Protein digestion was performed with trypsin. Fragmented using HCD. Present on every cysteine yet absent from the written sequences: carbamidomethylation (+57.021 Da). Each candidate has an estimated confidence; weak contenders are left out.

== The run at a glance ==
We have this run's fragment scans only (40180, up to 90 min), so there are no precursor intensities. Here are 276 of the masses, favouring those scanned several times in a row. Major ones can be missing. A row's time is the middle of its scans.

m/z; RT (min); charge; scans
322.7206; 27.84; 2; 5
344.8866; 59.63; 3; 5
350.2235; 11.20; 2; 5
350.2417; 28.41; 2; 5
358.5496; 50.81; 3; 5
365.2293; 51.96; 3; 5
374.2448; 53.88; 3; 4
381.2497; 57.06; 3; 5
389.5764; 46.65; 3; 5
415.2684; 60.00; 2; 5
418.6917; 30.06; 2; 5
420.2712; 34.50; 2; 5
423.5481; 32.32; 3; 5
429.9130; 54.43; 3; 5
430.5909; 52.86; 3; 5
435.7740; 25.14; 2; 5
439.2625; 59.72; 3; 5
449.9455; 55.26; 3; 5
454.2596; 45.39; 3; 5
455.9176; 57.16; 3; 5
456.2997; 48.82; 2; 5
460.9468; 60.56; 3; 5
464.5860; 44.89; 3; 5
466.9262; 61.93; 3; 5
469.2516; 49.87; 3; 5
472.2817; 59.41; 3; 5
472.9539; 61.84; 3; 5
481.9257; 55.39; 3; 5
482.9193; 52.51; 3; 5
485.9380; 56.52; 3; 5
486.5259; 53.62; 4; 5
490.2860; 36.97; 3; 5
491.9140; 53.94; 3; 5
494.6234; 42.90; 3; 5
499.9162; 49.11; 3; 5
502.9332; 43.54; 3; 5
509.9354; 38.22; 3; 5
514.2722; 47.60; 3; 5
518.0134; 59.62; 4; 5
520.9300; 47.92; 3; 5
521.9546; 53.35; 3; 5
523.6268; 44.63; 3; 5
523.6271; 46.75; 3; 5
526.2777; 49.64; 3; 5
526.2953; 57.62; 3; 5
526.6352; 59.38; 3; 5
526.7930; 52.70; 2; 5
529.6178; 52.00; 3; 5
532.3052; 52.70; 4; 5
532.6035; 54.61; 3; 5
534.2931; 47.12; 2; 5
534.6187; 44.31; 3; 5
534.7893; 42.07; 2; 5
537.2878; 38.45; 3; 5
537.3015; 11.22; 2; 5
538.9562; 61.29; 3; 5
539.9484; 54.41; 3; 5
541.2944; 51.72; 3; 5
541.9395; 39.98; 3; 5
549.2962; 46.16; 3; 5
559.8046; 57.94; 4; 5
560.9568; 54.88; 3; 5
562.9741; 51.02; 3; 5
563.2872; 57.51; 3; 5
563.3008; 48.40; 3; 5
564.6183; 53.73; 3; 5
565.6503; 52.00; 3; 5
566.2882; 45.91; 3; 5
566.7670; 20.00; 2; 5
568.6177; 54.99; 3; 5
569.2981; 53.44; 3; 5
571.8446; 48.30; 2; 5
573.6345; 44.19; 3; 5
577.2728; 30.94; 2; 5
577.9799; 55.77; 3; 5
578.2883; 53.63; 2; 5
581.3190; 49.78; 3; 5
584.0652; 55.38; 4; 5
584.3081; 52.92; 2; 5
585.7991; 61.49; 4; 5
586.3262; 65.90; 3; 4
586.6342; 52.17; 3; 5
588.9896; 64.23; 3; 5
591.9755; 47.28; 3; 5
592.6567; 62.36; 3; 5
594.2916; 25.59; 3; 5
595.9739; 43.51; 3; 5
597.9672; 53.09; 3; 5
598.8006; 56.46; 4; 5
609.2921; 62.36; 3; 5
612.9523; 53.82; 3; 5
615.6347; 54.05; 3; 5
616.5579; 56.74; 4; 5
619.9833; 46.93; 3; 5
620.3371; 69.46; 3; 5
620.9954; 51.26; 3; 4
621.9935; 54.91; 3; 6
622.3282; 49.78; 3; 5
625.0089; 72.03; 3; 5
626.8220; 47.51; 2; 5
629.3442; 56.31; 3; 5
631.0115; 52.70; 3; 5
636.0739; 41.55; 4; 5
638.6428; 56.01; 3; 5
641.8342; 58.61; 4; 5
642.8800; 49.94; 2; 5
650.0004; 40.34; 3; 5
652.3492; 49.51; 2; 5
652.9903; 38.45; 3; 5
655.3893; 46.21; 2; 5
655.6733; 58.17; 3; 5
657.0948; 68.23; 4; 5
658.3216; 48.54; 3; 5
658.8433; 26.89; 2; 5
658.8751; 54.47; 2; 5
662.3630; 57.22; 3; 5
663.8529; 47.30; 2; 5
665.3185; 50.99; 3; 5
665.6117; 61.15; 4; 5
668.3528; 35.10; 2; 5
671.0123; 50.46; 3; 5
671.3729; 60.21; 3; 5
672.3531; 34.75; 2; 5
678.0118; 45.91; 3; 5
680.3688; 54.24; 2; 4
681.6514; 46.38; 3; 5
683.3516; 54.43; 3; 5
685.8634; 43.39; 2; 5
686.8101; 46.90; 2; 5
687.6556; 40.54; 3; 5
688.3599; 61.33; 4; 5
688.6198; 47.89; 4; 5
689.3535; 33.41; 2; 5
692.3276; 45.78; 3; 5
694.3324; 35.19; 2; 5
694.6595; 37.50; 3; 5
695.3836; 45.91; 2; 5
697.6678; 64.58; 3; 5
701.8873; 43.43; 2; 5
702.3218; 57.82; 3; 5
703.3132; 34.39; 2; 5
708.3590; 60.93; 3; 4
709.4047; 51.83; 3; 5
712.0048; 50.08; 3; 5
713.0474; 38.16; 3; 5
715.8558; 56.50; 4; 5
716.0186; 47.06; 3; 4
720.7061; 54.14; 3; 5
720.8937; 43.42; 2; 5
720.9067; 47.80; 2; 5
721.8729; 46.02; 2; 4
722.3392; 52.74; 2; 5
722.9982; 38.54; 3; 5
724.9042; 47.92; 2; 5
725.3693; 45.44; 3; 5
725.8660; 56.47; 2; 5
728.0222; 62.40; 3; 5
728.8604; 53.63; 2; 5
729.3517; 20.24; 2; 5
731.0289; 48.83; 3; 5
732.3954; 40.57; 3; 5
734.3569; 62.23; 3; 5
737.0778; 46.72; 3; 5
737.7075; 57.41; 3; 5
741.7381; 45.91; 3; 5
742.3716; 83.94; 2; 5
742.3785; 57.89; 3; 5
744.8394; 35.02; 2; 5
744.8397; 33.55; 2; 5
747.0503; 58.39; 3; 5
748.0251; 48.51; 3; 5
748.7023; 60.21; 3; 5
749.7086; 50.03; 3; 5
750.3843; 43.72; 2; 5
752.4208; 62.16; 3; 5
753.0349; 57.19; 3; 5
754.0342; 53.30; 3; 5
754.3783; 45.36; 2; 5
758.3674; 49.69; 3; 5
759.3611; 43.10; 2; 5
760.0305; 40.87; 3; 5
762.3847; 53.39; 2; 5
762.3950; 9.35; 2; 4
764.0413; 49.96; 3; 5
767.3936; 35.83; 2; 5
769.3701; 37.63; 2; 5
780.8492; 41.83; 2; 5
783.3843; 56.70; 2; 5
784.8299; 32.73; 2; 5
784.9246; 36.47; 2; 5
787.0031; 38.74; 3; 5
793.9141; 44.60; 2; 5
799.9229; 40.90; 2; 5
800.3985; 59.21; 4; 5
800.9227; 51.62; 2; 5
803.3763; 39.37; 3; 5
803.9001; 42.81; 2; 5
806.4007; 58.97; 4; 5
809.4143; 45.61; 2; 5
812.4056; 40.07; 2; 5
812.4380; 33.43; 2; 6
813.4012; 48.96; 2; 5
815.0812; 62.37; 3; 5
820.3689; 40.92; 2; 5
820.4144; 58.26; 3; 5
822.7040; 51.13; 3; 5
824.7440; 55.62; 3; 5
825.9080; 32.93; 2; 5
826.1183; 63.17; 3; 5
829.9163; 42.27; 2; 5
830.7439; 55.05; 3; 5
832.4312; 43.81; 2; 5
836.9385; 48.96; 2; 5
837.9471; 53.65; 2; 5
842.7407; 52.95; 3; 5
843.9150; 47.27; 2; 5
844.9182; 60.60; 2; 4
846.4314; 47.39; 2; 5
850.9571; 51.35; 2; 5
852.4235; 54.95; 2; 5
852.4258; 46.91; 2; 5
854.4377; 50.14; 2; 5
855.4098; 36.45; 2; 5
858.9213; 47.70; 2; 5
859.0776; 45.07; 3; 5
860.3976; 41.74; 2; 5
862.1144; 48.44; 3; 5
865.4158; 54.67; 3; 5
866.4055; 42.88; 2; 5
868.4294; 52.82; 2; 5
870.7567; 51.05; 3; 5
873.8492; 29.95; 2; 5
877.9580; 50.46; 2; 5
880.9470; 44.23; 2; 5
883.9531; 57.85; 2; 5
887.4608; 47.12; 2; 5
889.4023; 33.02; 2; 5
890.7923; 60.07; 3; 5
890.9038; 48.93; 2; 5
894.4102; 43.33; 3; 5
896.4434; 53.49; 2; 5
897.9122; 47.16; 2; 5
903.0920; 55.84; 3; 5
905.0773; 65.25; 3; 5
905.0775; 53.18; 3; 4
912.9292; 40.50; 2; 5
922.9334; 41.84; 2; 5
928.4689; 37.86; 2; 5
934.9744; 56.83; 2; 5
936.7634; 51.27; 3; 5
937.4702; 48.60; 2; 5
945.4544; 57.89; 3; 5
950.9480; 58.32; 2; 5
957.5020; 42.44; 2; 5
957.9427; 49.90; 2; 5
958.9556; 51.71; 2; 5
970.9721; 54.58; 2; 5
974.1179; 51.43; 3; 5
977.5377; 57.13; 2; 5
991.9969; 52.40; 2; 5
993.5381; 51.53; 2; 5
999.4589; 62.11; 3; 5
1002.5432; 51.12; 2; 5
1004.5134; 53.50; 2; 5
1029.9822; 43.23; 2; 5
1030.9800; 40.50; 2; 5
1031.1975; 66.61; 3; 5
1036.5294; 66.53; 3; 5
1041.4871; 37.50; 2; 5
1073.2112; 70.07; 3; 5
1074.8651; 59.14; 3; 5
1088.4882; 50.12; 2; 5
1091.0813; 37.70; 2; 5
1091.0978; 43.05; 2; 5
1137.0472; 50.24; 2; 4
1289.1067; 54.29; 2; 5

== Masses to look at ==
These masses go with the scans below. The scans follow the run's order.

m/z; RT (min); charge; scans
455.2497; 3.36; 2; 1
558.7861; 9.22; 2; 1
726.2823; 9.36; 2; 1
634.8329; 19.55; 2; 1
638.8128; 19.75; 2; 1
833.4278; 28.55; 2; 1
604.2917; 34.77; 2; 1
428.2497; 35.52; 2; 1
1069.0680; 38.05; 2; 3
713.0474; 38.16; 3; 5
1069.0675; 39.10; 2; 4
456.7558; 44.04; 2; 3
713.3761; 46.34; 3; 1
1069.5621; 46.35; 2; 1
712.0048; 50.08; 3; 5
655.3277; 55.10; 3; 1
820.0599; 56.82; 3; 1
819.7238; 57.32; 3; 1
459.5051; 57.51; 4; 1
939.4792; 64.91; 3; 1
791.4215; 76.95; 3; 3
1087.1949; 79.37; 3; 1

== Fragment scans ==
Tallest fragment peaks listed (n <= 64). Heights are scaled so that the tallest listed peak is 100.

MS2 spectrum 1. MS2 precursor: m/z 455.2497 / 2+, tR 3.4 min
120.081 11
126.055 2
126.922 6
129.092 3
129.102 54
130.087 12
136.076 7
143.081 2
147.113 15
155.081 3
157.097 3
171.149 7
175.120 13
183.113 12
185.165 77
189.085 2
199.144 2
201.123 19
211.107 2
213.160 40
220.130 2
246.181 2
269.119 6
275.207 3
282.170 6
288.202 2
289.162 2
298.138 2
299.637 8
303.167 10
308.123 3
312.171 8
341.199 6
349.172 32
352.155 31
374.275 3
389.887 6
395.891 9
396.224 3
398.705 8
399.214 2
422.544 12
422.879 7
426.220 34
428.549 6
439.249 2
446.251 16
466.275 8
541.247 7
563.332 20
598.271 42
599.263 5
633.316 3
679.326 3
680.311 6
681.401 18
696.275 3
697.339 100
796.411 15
Fragment annotation:
175.120 → y1 +R
289.162 → y2 +N
426.220 → y3 +H
541.247 → y4 +D
598.271 → y5 +G
299.637 → y5++
697.339 → y6 +V
349.172 → y6++
796.411 → y7 +V
398.705 → y7++
213.160 → b2 +IV
679.326 → y6-H2O
680.311 → y6-NH3
185.165 → a2
446.251 → prec-H2O++
129.102 → VG-CO internal
157.097 → VG internal
171.149 → VV-CO internal
199.144 → VV internal
Top candidate: IVVGDHNR, confident

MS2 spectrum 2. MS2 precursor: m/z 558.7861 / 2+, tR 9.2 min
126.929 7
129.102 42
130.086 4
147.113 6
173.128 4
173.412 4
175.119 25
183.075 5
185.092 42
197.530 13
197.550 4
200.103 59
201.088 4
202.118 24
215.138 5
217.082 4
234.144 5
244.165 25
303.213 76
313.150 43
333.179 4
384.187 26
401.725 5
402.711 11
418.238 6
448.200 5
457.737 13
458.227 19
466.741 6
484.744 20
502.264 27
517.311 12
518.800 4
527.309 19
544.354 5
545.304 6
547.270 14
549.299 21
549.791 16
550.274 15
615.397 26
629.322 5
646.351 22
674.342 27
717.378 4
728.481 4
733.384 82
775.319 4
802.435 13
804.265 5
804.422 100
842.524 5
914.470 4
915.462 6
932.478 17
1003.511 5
Fragment annotation:
175.119 → y1 +R
303.213 → y2 +K
418.238 → y3 +D
517.311 → y4 +V
646.351 → y5 +E
733.384 → y6 +S
804.422 → y7 +A
402.711 → y7++
932.478 → y8 +Q
466.741 → y8++
1003.511 → y9 +A
502.264 → y9++
185.092 → b2 +(+42.01)-AA
313.150 → b3 +Q
384.187 → b4 +A
629.322 → y5-NH3
914.470 → y8-H2O
915.462 → y8-NH3
457.737 → y8-H2O++
458.227 → y8-NH3++
550.274 → prec-NH3++
200.103 → AQ internal
217.082 → SE internal
Top candidate: (+42.01)-AAQASEVDKR, confident

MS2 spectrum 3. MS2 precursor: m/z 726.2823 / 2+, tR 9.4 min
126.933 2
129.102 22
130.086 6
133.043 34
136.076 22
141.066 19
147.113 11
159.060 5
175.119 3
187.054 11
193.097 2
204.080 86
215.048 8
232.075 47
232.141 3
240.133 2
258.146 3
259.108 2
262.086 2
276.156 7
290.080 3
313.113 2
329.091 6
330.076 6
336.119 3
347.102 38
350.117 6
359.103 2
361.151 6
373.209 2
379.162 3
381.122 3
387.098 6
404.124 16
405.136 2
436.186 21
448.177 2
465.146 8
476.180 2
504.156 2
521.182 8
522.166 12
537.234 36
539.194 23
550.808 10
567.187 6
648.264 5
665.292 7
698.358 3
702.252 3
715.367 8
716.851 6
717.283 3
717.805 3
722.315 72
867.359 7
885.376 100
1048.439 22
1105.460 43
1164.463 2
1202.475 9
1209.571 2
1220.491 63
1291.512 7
Fragment annotation:
147.113 → y1 +K
276.156 → y2 +E
436.186 → y3 +C
537.234 → y4 +T
665.292 → y5 +Q
722.315 → y6 +G
885.376 → y7 +Y
1048.439 → y8 +Y
1105.460 → y9 +G
1220.491 → y10 +D
232.075 → b2 +CA
347.102 → b3 +D
404.124 → b4 +G
567.187 → b5 +Y
129.102 → y1-H2O
130.086 → y1-NH3
258.146 → y2-H2O
648.264 → y5-NH3
867.359 → y7-H2O
1202.475 → y10-H2O
329.091 → b3-H2O
133.043 → a1
204.080 → a2
539.194 → a5
717.283 → prec-H2O++
262.086 → TC internal
290.080 → CE internal
336.119 → DGY internal
136.076 → Y immonium
Top candidate: CADGYYGQTCEK, confident

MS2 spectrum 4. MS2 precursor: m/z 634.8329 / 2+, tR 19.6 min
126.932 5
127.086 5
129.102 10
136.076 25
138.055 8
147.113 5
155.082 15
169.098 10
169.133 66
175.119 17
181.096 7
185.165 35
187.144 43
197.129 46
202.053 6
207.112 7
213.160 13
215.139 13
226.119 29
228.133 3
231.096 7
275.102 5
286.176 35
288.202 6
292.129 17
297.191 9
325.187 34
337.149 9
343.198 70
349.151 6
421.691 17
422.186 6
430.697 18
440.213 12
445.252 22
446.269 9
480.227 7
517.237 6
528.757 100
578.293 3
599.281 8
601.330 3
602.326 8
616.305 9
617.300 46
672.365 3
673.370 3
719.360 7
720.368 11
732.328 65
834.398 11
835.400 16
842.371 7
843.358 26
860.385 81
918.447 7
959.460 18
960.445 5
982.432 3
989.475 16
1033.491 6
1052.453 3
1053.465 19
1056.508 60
Fragment annotation:
175.119 → y1 +R
445.252 → y4 +GNV
617.300 → y6 +GD
732.328 → y7 +N(+0.98)
860.385 → y8 +Q
430.697 → y8++
959.460 → y9 +V
480.227 → y9++
1056.508 → y10 +P
528.757 → y10++
578.293 → y11++ +V
213.160 → b2 +IV
842.371 → y8-H2O
843.358 → y8-NH3
421.691 → y8-H2O++
422.186 → y8-NH3++
185.165 → a2
169.133 → VP-CO internal
197.129 → VP internal
228.133 → VQ internal
325.187 → PVQ internal
440.213 → PVQN(+0.98) internal
Top candidate: IVPVQN(+0.98)GDGNVR, confident

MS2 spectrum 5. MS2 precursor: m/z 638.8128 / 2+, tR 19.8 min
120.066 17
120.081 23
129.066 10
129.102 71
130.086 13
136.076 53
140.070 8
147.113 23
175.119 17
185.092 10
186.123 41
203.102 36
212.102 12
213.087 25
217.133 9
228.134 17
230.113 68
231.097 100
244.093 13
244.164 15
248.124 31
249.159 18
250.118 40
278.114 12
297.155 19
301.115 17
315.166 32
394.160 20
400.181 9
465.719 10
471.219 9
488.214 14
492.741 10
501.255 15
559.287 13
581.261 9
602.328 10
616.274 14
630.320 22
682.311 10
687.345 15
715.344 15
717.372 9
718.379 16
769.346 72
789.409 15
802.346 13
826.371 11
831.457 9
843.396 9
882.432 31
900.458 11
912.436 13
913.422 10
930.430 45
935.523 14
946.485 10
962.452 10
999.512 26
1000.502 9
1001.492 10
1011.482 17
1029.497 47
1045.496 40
Fragment annotation:
120.066 → y1 +T
248.124 → y2 +Q
962.452 → y9
186.123 → b2 +GK
315.166 → b3 +E
559.287 → b5 +PF
630.320 → b6 +A
687.345 → b7 +G
930.430 → b9 +DQ
465.719 → b9++
1029.497 → b10 +V
230.113 → y2-H2O
231.097 → y2-NH3
297.155 → b3-H2O
1011.482 → b10-H2O
602.328 → a6
244.093 → AGD internal
301.115 → GDQ internal
400.181 → GDQV internal
471.219 → DQVQ internal
488.214 → PFAGD internal
616.274 → PFAGDQ internal
120.081 → F immonium
Top candidate: GKEPFAGDQVQT, confident

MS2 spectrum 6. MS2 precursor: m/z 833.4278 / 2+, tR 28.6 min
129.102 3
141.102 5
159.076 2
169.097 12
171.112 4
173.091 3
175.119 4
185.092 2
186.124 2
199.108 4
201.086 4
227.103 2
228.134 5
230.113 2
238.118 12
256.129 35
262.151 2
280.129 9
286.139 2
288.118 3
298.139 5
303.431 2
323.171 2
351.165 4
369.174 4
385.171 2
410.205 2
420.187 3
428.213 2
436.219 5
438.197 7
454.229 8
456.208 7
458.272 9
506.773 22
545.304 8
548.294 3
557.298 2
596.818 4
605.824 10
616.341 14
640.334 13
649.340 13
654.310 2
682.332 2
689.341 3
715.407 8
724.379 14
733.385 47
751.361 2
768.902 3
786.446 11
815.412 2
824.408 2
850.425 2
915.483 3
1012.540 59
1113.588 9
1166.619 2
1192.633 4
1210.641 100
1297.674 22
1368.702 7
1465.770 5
Fragment annotation:
175.119 → y1 +R
262.151 → y2 +S
458.272 → y4 +PV
545.304 → y5 +S
616.341 → y6 +A
715.407 → y7 +V
786.446 → y8 +A
915.483 → y9 +E
1012.540 → y10 +P
506.773 → y10++
1113.588 → y11 +T
557.298 → y11++
1210.641 → y12 +P
605.824 → y12++
1297.674 → y13 +S
649.340 → y13++
1368.702 → y14 +A
1465.770 → y15 +P
733.385 → y15++
768.902 → y16++ +A
201.086 → b2 +EA
298.139 → b3 +P
369.174 → b4 +A
456.208 → b5 +S
654.310 → b7 +PT
751.361 → b8 +P
548.294 → y11-H2O++
1192.633 → y12-H2O
596.818 → y12-H2O++
640.334 → y13-H2O++
724.379 → y15-H2O++
280.129 → b3-H2O
351.165 → b4-H2O
438.197 → b5-H2O
173.091 → a2
428.213 → a5
141.102 → AP-CO internal
159.076 → AS internal
169.097 → AP internal
171.112 → AV internal
185.092 → SP internal
199.108 → PT internal
227.103 → PE internal
238.118 → PAS-H2O internal
256.129 → PAS internal
286.139 → SPT internal
454.229 → PASPT internal
Top candidate: EAPASPTPEAVASPVSR, confident

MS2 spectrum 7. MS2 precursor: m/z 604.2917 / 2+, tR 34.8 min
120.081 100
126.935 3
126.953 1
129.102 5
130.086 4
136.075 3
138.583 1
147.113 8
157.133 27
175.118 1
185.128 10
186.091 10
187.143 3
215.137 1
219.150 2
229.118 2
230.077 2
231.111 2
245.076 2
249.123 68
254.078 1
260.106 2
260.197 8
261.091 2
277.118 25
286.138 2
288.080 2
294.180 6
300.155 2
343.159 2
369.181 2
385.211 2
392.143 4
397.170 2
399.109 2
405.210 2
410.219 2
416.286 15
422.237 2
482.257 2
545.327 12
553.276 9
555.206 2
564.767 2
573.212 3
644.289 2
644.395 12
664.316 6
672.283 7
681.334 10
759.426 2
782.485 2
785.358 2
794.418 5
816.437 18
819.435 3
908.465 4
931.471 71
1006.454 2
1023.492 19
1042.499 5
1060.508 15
Fragment annotation:
147.113 → y1 +K
260.197 → y2 +L
416.286 → y4 +GV
545.327 → y5 +E
644.395 → y6 +V
759.426 → y7 +D
816.437 → y8 +G
931.471 → y9 +D
1060.508 → y10 +E
277.118 → b2 +FE
392.143 → b3 +D
129.102 → y1-H2O
130.086 → y1-NH3
1042.499 → y10-H2O
249.123 → a2
229.118 → VE internal
245.076 → ED internal
286.138 → VEG internal
288.080 → DGD internal
120.081 → F immonium
Top candidate: FEDGDVEGVLK, fairly confident

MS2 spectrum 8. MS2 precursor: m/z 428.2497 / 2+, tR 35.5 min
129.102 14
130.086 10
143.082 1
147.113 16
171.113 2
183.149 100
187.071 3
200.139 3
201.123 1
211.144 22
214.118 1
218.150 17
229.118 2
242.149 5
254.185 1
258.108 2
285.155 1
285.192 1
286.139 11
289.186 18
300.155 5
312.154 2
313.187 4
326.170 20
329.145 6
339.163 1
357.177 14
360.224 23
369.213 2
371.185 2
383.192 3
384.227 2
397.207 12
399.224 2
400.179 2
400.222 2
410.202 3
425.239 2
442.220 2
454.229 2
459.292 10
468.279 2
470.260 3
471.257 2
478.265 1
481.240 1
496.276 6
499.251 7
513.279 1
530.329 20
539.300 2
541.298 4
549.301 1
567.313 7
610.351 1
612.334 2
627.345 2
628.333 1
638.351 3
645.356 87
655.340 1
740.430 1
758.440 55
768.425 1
Fragment annotation:
147.113 → y1 +K
218.150 → y2 +A
289.186 → y3 +A
360.224 → y4 +A
459.292 → y5 +V
530.329 → y6 +A
645.356 → y7 +D
758.440 → y8 +L
211.144 → b2 +PL
326.170 → b3 +D
397.207 → b4 +A
496.276 → b5 +V
567.313 → b6 +A
638.351 → b7 +A
129.102 → y1-H2O
130.086 → y1-NH3
200.139 → y2-H2O
201.123 → y2-NH3
627.345 → y7-H2O
628.333 → y7-NH3
740.430 → y8-H2O
478.265 → b5-H2O
549.301 → b6-H2O
183.149 → a2
369.213 → a4
468.279 → a5
610.351 → a7
143.082 → AA internal
171.113 → AV internal
187.071 → DA internal
214.118 → AAA internal
229.118 → LD internal
242.149 → AVA internal
286.139 → DAV internal
300.155 → LDA internal
313.187 → AVAA internal
357.177 → DAVA internal
399.224 → LDAV internal
Top candidate: PLDAVAAAK, confident

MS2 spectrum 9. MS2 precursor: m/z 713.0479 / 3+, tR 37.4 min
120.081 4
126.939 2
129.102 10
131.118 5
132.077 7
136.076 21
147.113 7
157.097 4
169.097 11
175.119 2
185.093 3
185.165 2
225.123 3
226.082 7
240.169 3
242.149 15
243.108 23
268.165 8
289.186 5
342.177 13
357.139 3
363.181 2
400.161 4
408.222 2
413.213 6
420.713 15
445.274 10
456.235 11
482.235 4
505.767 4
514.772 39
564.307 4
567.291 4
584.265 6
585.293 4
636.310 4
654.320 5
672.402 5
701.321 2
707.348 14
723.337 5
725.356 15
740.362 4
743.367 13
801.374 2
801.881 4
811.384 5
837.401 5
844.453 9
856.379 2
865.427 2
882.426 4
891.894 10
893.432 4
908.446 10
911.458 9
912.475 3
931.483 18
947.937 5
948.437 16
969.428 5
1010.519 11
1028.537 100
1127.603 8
Fragment annotation:
147.113 → y1 +K
289.186 → y3 +AA
445.274 → y5 +GV
672.402 → y7 +NI
844.453 → y9 +GD
931.483 → y10 +S
1028.537 → y11 +P
514.772 → y11++
1127.603 → y12 +V
564.307 → y12++
243.108 → b2 +NQ
342.177 → b3 +V
413.213 → b4 +A
585.293 → b6 +TA
743.367 → b8 +SA
911.458 → b10 +PA
1010.519 → b11 +V
129.102 → y1-H2O
505.767 → y11-H2O++
226.082 → b2-NH3
567.291 → b6-H2O
654.320 → b7-H2O
725.356 → b8-H2O
157.097 → GV internal
169.097 → AP internal
185.093 → PS internal
242.149 → VAA internal
268.165 → PAV internal
357.139 → PSGD internal
584.265 → PSGDNI internal
Top candidate: NQVATASAPAVVPSGDNIGVAAK, confident

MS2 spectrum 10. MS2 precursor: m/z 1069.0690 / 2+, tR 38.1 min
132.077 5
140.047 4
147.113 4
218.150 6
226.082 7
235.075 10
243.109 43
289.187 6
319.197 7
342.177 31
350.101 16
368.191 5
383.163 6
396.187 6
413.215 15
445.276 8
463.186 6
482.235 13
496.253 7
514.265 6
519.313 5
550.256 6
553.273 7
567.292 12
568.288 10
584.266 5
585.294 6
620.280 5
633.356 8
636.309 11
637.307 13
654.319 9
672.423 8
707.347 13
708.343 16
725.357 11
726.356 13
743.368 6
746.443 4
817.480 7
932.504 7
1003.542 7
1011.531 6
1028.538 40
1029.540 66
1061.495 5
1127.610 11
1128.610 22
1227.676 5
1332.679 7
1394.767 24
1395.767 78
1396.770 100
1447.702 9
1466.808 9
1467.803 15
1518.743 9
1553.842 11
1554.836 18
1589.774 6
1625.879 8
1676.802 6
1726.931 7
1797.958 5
Same neutral mass as scan 9, in a different charge state. The peaks in common include scan 9's b4, b6, b8, y1, y3, y5, y11 and y12.
Fragment annotation:
147.113 → y1 +K
218.150 → y2 +A
289.187 → y3 +A
445.276 → y5 +GV
1028.538 → y11
1127.610 → y12 +V
1394.767 → y15 +PAV
243.109 → b2 +NQ
342.177 → b3 +V
413.215 → b4 +A
514.265 → b5 +T
585.294 → b6 +A
743.368 → b8 +SA
226.082 → b2-NH3
396.187 → b4-NH3
496.253 → b5-H2O
567.292 → b6-H2O
654.319 → b7-H2O
725.357 → b8-H2O
1332.679 → b15-H2O
584.266 → PSGDNI internal
Top candidate: NQVATASAPAVVPSGDNIGVAAK, confident

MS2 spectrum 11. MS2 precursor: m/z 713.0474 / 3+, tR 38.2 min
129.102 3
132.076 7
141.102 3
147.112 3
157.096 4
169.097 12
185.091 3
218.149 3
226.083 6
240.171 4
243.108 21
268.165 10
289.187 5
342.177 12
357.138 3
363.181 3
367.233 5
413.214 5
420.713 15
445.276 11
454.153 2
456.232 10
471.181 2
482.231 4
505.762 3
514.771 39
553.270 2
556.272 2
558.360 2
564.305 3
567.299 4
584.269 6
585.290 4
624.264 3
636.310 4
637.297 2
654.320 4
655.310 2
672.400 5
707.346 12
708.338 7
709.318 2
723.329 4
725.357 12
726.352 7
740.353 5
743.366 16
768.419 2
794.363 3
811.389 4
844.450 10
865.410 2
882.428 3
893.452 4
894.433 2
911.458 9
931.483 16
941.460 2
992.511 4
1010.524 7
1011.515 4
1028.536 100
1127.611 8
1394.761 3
The same precursor as scan 9. The peaks in common include scan 9's y5, y7, y9, y10, y11, y11++, y12 and y12++.
Fragment annotation:
147.112 → y1 +K
218.149 → y2 +A
289.187 → y3 +A
445.276 → y5 +GV
558.360 → y6 +I
672.400 → y7 +N
844.450 → y9 +GD
931.483 → y10 +S
1028.536 → y11 +P
514.771 → y11++
1127.611 → y12 +V
564.305 → y12++
1394.761 → y15 +PAV
243.108 → b2 +NQ
342.177 → b3 +V
413.214 → b4 +A
743.366 → b8
911.458 → b10 +PA
1010.524 → b11 +V
129.102 → y1-H2O
1011.515 → y11-NH3
505.762 → y11-H2O++
226.083 → b2-NH3
654.320 → b7-H2O
655.310 → b7-NH3
725.357 → b8-H2O
893.452 → b10-H2O
894.433 → b10-NH3
992.511 → b11-H2O
141.102 → AP-CO internal
157.096 → GV internal
169.097 → AP internal
185.091 → PS internal
268.165 → PAV internal
357.138 → PSGD internal
367.233 → PAVV internal
471.181 → PSGDN internal
584.269 → PSGDNI internal
Top candidate: NQVATASAPAVVPSGDNIGVAAK, confident

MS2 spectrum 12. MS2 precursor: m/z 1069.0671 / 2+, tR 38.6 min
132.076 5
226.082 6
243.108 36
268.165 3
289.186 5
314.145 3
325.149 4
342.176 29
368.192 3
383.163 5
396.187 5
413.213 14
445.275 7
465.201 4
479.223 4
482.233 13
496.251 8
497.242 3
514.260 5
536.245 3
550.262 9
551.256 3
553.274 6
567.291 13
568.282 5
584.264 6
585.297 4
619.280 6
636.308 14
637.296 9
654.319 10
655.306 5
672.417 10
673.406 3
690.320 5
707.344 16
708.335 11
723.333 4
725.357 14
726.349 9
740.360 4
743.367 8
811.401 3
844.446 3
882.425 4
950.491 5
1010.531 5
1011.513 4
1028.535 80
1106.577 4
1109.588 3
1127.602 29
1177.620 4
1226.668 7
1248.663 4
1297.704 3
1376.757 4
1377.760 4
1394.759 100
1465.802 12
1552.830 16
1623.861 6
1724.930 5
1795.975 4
The same neutral mass as scan 11, in a different charge state and at about the same time. Recurring here: scan 11's b8, b11, y3, y5, y9, y11, y12 and y15.
Fragment annotation:
289.186 → y3 +AAK
445.275 → y5 +GV
844.446 → y9
1028.535 → y11 +PS
1127.602 → y12 +V
1226.668 → y13 +V
1297.704 → y14 +A
1394.759 → y15 +P
1465.802 → y16 +A
1552.830 → y17 +S
1623.861 → y18 +A
243.108 → b2 +NQ
342.176 → b3 +V
413.213 → b4 +A
514.260 → b5 +T
585.297 → b6 +A
743.367 → b8 +SA
1010.531 → b11 +PAV
1109.588 → b12 +V
1011.513 → y11-NH3
1376.757 → y15-H2O
226.082 → b2-NH3
325.149 → b3-NH3
396.187 → b4-NH3
496.251 → b5-H2O
567.291 → b6-H2O
654.319 → b7-H2O
655.306 → b7-NH3
725.357 → b8-H2O
268.165 → PAV internal
584.264 → PSGDNI internal
1377.760 → y15-H2O isotope
Top candidate: NQVATASAPAVVPSGDNIGVAAK, confident

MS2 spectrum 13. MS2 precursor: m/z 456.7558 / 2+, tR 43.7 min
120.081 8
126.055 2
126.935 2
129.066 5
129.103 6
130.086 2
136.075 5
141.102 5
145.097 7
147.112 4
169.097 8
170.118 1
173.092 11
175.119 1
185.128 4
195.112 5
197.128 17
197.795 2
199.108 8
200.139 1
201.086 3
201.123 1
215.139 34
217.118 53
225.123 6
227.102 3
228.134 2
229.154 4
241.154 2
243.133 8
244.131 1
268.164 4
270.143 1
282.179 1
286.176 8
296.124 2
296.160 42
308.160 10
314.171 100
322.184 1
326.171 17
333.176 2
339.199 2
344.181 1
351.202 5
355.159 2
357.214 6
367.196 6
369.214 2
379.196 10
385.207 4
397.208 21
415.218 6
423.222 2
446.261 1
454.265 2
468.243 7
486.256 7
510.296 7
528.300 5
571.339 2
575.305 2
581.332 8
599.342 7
Fragment annotation:
217.118 → y2 +PT
314.171 → y3 +P
385.207 → y4 +A
243.133 → b2 +EI
344.181 → b3 +T
415.218 → b4 +A
528.300 → b5 +L
599.342 → b6 +A
199.108 → y2-H2O
296.160 → y3-H2O
367.196 → y4-H2O
225.123 → b2-H2O
326.171 → b3-H2O
397.208 → b4-H2O
510.296 → b5-H2O
581.332 → b6-H2O
215.139 → a2
141.102 → AP-CO internal
145.097 → TA-CO internal
169.097 → AP internal
173.092 → TA internal
185.128 → AL internal
195.112 → PP internal
268.164 → ITA-H2O internal
282.179 → LAP internal
286.176 → ITA internal
357.214 → TALA internal
Top candidate: EITALAPPT, confident

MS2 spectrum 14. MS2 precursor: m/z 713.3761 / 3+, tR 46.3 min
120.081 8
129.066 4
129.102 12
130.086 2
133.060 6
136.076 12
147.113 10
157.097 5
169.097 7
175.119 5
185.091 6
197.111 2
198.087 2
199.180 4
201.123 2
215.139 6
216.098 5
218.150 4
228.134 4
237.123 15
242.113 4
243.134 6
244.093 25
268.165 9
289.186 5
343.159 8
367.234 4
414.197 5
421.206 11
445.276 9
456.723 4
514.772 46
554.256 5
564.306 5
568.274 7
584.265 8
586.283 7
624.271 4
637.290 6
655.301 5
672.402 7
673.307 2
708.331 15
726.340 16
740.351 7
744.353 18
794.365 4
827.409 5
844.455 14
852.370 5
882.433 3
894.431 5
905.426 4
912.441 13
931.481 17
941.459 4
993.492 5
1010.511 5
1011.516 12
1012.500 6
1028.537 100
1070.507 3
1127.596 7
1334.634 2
Against scan 10, the neutral mass is about 0.98 Da heavier. The peaks in common include scan 10's y1, y2, y3, y5, y11 and y12. Moved by the same mass: that scan's b2 to 244.093, b3 to 343.159, b4 to 414.197, b6 to 586.283, b8 to 744.353.
Fragment annotation:
147.113 → y1 +K
218.150 → y2 +A
289.186 → y3 +A
445.276 → y5 +GV
672.402 → y7 +NI
844.455 → y9 +GD
931.481 → y10 +S
1028.537 → y11 +P
514.772 → y11++
1127.596 → y12 +V
564.306 → y12++
244.093 → b2 +N(+0.98)Q
343.159 → b3 +V
414.197 → b4 +A
586.283 → b6 +TA
744.353 → b8 +SA
912.441 → b10 +PA
1011.516 → b11 +V
129.102 → y1-H2O
130.086 → y1-NH3
201.123 → y2-NH3
568.274 → b6-H2O
655.301 → b7-H2O
726.340 → b8-H2O
894.431 → b10-H2O
993.492 → b11-H2O
216.098 → a2
157.097 → GV internal
169.097 → AP internal
185.091 → PS internal
228.134 → QV internal
242.113 → PSG internal
268.165 → PAV internal
367.234 → PAVV internal
584.265 → PSGDNI internal
Top candidate: N(+0.98)QVATASAPAVVPSGDNIGVAAK, fairly confident

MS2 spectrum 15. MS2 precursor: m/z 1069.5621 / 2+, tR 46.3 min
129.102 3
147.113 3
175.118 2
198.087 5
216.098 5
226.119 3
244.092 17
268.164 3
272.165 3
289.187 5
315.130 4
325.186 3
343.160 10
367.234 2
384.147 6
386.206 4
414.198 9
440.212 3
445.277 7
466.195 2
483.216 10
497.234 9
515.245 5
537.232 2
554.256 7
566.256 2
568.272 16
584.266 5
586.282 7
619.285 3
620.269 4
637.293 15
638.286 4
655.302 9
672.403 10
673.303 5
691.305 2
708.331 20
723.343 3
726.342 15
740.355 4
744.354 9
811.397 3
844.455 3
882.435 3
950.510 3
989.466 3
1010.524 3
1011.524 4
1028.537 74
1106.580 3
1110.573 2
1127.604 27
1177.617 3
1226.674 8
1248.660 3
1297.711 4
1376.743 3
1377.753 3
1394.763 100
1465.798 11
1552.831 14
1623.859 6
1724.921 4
Same neutral mass as scan 14, in a different charge state and at about the same time. The peaks in common include scan 14's b8, y1, y3, y5, y7, y9, y11 and y12.
Fragment annotation:
147.113 → y1 +K
289.187 → y3 +AA
445.277 → y5 +GV
672.403 → y7 +NI
844.455 → y9 +GD
1028.537 → y11 +PS
1127.604 → y12 +V
1226.674 → y13 +V
1297.711 → y14 +A
1394.763 → y15 +P
1465.798 → y16 +A
1552.831 → y17 +S
1623.859 → y18 +A
1724.921 → y19 +T
244.092 → b2 +N(+0.98)Q
343.160 → b3 +V
414.198 → b4 +A
515.245 → b5 +T
586.282 → b6 +A
744.354 → b8 +SA
1110.573 → b12
129.102 → y1-H2O
1010.524 → y11-H2O
1376.743 → y15-H2O
497.234 → b5-H2O
568.272 → b6-H2O
655.302 → b7-H2O
726.342 → b8-H2O
216.098 → a2
386.206 → a4
268.164 → PAV internal
367.234 → PAVV internal
584.266 → PSGDNI internal
1377.753 → y15-H2O isotope
Top candidate: N(+0.98)QVATASAPAVVPSGDNIGVAAK, fairly confident; else NQ(+0.98)VATASAPAVVPSGDNIGVAAK, doubtful
Same sequence; the site is what is uncertain.

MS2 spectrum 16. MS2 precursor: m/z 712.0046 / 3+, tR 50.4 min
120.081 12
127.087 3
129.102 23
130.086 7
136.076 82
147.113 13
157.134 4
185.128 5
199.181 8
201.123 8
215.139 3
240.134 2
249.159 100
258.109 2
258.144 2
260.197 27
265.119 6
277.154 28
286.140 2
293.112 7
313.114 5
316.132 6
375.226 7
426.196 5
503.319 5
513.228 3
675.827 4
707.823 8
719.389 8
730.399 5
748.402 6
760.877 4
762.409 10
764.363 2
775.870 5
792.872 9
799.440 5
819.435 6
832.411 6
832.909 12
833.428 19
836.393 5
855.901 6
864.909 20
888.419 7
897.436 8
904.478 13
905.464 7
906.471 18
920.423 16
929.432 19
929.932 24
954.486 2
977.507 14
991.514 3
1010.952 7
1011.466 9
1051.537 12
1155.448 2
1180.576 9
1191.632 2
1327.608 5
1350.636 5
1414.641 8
Fragment annotation:
147.113 → y1 +K
260.197 → y2 +L
375.226 → y3 +D
503.319 → y4 +K
719.389 → y6 +SE
833.428 → y7 +N
1327.608 → y11
1414.641 → y12 +S
707.823 → y12++
764.363 → y13++ +L
792.872 → y14++ +G
836.393 → y15++ +S
864.909 → y16++ +G
929.432 → y17++ +E
1010.952 → y18++ +Y
277.154 → b2 +LY
129.102 → y1-H2O
130.086 → y1-NH3
855.901 → y16-H2O++
920.423 → b9-H2O
249.159 → a2
201.123 → LS internal
240.134 → EK-H2O internal
258.144 → EK internal
265.119 → YE-CO internal
293.112 → YE internal
120.081 → F immonium
136.076 → Y immonium
929.932 → y17++ isotope
Top candidate: LYEGSGLSMEFSNSEKDLK, confident

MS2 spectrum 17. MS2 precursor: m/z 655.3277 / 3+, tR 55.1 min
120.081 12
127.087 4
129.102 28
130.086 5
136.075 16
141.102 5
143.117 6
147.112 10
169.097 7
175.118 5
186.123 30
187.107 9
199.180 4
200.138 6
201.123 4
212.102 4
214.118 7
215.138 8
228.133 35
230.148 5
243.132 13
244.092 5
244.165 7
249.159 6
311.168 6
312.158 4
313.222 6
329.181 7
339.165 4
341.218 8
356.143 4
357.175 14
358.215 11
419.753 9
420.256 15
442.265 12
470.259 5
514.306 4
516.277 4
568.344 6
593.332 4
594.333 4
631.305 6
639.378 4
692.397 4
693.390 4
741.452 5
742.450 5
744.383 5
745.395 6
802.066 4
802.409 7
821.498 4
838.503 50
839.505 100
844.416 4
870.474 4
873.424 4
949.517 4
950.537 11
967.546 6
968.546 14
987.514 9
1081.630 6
Fragment annotation:
147.112 → y1 +K
358.215 → y3 +PN
516.277 → y5 +GT
631.305 → y6 +D
744.383 → y7 +L
873.424 → y8 +E
745.395 → y13++
129.102 → y1-H2O
130.086 → y1-NH3
Top candidate: QEDVDKIM(+15.99)LELDGTPNK as its M+3 isotope, leaning

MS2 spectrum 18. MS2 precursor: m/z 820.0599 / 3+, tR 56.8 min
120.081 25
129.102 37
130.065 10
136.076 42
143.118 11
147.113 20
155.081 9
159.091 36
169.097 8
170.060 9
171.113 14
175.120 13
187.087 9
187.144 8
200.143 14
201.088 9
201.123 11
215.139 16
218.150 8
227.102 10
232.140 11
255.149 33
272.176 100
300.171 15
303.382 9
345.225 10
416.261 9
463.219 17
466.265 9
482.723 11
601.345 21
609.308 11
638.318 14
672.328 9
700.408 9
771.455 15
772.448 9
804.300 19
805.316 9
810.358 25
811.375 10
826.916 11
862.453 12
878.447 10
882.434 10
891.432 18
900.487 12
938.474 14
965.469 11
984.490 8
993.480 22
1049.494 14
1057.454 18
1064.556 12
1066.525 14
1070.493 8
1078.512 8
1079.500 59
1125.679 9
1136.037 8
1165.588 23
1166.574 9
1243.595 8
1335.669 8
Fragment annotation:
147.113 → y1 +K
218.150 → y2 +A
466.265 → y4 +FT
638.318 → y6 +GD
810.358 → y8 +GD
938.474 → y9 +K
1066.525 → y10 +Q
1165.588 → y11 +V
1335.669 → y13 +AV
826.916 → y16++ +TTD
891.432 → y17++ +E
993.480 → y19++ +GF
1079.500 → y21++ +GD
1136.037 → y22++ +I
300.171 → b2 +WI
129.102 → y1-H2O
201.123 → y2-NH3
1049.494 → y10-NH3
882.434 → y17-H2O++
984.490 → y19-H2O++
1070.493 → y21-H2O++
272.176 → a2
143.118 → IG-CO internal
171.113 → IG internal
120.081 → F immonium
159.091 → W immonium
Top candidate: WIGDGFETTDAVVQKGDGDFTAK as its M+1 isotope, confident

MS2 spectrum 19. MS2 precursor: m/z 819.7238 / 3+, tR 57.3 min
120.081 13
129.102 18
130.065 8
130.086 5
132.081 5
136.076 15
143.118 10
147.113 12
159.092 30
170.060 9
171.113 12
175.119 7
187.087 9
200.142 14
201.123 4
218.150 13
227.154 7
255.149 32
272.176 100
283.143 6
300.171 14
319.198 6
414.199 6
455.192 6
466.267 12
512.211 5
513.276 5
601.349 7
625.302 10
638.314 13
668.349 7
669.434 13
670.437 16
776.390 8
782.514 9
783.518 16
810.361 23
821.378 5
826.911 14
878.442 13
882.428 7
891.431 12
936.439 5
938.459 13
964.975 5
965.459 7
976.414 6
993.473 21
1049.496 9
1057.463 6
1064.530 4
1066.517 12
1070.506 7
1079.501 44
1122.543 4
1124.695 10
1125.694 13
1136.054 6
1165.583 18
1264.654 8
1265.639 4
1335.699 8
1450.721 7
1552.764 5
Fragment annotation:
147.113 → y1 +K
218.150 → y2 +A
319.198 → y3 +T
466.267 → y4 +F
638.314 → y6 +GD
810.361 → y8 +GD
938.459 → y9 +K
1066.517 → y10 +Q
1165.583 → y11 +V
1264.654 → y12 +V
1335.699 → y13 +A
668.349 → y13++
1450.721 → y14 +D
776.390 → y15++ +T
826.911 → y16++ +T
891.431 → y17++ +E
964.975 → y18++ +F
993.473 → y19++ +G
1079.501 → y21++ +GD
1136.054 → y22++ +I
300.171 → b2 +WI
129.102 → y1-H2O
130.086 → y1-NH3
201.123 → y2-NH3
1049.496 → y10-NH3
882.428 → y17-H2O++
1070.506 → y21-H2O++
272.176 → a2
143.118 → IG-CO internal
171.113 → IG internal
120.081 → F immonium
159.092 → W immonium
Top candidate: WIGDGFETTDAVVQKGDGDFTAK, confident

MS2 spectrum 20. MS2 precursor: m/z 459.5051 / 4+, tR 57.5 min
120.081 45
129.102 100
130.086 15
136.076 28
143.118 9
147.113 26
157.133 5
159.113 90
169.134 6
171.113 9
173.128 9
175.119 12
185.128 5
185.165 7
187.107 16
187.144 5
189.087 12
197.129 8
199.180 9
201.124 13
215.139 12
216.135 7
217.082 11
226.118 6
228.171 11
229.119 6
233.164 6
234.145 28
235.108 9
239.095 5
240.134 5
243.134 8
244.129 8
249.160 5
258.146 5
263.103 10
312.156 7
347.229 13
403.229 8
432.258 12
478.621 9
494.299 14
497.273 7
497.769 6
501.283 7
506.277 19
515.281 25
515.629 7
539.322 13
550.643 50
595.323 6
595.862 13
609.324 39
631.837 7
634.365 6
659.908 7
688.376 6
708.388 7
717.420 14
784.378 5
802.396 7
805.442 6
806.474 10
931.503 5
Fragment annotation:
147.113 → y1 +K
234.145 → y2 +S
347.229 → y3 +I
494.299 → y4 +F
609.324 → y5 +D
708.388 → y6 +V
805.442 → y7 +P
403.229 → y7++
497.273 → y9++ +ST
228.171 → b2 +VK
515.281 → b10++
129.102 → y1-H2O
130.086 → y1-NH3
216.135 → y2-H2O
506.277 → b10-H2O++
312.156 → PVD internal
120.081 → F immonium
Top candidate: VKLGKGEESTPVDFISK as its M+1 isotope, confident

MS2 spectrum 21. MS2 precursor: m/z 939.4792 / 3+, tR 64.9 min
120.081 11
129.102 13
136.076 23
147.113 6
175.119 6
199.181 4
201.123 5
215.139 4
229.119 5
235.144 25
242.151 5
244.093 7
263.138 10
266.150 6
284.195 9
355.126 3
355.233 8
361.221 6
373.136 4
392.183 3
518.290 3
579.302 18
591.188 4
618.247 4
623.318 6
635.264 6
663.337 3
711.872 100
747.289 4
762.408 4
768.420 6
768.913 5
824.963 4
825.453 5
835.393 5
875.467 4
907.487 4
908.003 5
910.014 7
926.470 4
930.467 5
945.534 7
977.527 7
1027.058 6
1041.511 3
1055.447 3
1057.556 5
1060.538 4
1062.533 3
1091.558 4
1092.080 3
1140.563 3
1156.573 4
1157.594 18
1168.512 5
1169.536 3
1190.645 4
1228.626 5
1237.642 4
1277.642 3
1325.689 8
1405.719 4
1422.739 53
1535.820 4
Fragment annotation:
175.119 → y1 +R
361.221 → y3 +VS
623.318 → y5 +FD
835.393 → y7 +PD
1060.538 → y9 +PK
1157.594 → y10 +P
579.302 → y10++
1228.626 → y11 +A
1325.689 → y12 +P
663.337 → y12++
1422.739 → y13 +P
711.872 → y13++
1535.820 → y14 +I
768.420 → y14++
824.963 → y15++ +I
910.014 → y17++ +GI
945.534 → y18++ +A
1027.058 → y19++ +Y
1277.642 → y23++
263.138 → b2 +YV
392.183 → b3 +E
635.264 → b5 +NE
1055.447 → b9
1168.512 → b10 +I
1140.563 → y10-NH3
1405.719 → y13-NH3
618.247 → b5-NH3
747.289 → b6-NH3
235.144 → a2
201.123 → VE-CO internal
229.119 → VE internal
242.151 → AGI internal
244.093 → EN internal
266.150 → PPA internal
284.195 → GII internal
355.126 → ENE-H2O internal
355.233 → AGII internal
373.136 → ENE internal
120.081 → F immonium
136.076 → Y immonium
Top candidate: YVENEEYAGIIIPPAPPKPDFDVSR, confident

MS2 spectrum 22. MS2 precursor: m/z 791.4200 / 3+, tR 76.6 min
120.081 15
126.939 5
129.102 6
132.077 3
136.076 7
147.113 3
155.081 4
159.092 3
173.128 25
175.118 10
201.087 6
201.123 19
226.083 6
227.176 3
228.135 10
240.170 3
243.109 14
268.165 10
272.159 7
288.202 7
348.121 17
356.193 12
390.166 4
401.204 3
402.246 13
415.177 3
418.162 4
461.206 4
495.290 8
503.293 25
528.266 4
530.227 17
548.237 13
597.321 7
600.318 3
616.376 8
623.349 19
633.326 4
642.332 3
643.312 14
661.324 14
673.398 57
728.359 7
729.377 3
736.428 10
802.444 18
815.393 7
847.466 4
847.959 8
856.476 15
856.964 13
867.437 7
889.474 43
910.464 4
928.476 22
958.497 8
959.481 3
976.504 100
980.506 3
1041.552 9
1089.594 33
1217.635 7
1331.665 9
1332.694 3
Fragment annotation:
175.118 → y1 +R
288.202 → y2 +L
402.246 → y3 +N
503.293 → y4 +T
616.376 → y5 +L
673.398 → y6 +G
802.444 → y7 +E
889.474 → y8 +S
976.504 → y9 +S
1089.594 → y10 +L
1217.635 → y11 +Q
1331.665 → y12 +N
856.476 → y16++
201.123 → b2 +SI
272.159 → b3 +A
401.204 → b4 +E
548.237 → b5 +M(+15.99)
661.324 → b6 +L
815.393 → b8 +PG
928.476 → b9 +I
1041.552 → b10 +L
958.497 → y9-H2O
959.481 → y9-NH3
600.318 → y11-H2O++
847.466 → y16-H2O++
847.959 → y16-NH3++
530.227 → b5-H2O
597.321 → b6-CH4SO
643.312 → b6-H2O
910.464 → b9-H2O
173.128 → a2
633.326 → a6
155.081 → PG internal
201.087 → AE internal
227.176 → IL internal
228.135 → LN internal
243.109 → NQ internal
268.165 → LPG internal
348.121 → AEM(+15.99) internal
356.193 → LNQ internal
390.166 → EM(+15.99)L internal
461.206 → IAEM(+15.99) internal
495.290 → PGILN internal
623.349 → PGILNQ internal
Top candidate: SIAEM(+15.99)LPGILNQLSSEGLTNLR, confident

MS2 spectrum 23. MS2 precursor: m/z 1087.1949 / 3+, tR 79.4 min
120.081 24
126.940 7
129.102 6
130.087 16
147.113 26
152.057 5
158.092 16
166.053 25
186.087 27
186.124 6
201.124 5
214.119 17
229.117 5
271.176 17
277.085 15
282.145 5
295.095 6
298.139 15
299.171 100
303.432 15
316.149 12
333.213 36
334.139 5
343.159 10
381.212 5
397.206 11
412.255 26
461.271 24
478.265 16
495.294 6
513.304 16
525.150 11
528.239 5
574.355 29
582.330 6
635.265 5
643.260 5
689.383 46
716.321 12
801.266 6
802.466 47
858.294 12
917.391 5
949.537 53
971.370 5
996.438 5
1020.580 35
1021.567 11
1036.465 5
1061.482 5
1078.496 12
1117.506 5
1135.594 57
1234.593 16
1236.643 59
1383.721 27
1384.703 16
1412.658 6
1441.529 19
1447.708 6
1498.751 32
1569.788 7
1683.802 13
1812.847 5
Fragment annotation:
147.113 → y1 +K
333.213 → y3 +SV
461.271 → y4 +Q
574.355 → y5 +I
689.383 → y6 +D
802.466 → y7 +L
949.537 → y8 +F
1020.580 → y9 +A
1135.594 → y10 +D
1236.643 → y11 +T
1383.721 → y12 +F
1498.751 → y13 +D
1569.788 → y14 +A
1683.802 → y15 +N
1812.847 → y16 +E
186.087 → b2 +NA
299.171 → b3 +L
412.255 → b4 +L
513.304 → b5 +T
1078.496 → b10
1234.593 → b12 +GV
1447.708 → b14 +NV
129.102 → y1-H2O
130.087 → y1-NH3
282.145 → b3-NH3
495.294 → b5-H2O
582.330 → b6-H2O
1061.482 → b10-NH3
1117.506 → b11-H2O
158.092 → a2
271.176 → a3
186.124 → VN-CO internal
201.124 → VE-CO internal
214.119 → VN internal
229.117 → VE internal
334.139 → FEG internal
343.159 → NVE internal
120.081 → F immonium
Top candidate: NALLTSSDFEGVNVENADFTDAFLDIQSVK, confident

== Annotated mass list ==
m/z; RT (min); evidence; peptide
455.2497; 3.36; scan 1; IVVGDHNR
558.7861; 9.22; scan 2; (+42.01)-AAQASEVDKR
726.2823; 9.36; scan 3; CADGYYGQTCEK
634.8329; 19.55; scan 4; IVPVQN(+0.98)GDGNVR
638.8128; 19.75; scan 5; GKEPFAGDQVQT
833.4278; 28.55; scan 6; EAPASPTPEAVASPVSR
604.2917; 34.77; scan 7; FEDGDVEGVLK
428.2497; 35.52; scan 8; PLDAVAAAK
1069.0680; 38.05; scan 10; NQVATASAPAVVPSGDNIGVAAK
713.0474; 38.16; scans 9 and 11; NQVATASAPAVVPSGDNIGVAAK
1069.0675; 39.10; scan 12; NQVATASAPAVVPSGDNIGVAAK
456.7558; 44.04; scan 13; EITALAPPT
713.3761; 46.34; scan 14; N(+0.98)QVATASAPAVVPSGDNIGVAAK
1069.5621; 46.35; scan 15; N(+0.98)QVATASAPAVVPSGDNIGVAAK (site uncertain)
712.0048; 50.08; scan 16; LYEGSGLSMEFSNSEKDLK
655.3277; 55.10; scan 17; QEDVDKIM(+15.99)LELDGTPNK as its M+3 isotope (uncertain)
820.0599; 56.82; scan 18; WIGDGFETTDAVVQKGDGDFTAK as its M+1 isotope
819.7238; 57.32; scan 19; WIGDGFETTDAVVQKGDGDFTAK
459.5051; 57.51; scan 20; VKLGKGEESTPVDFISK as its M+1 isotope
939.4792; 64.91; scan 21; YVENEEYAGIIIPPAPPKPDFDVSR
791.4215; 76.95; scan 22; SIAEM(+15.99)LPGILNQLSSEGLTNLR
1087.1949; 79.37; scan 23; NALLTSSDFEGVNVENADFTDAFLDIQSVK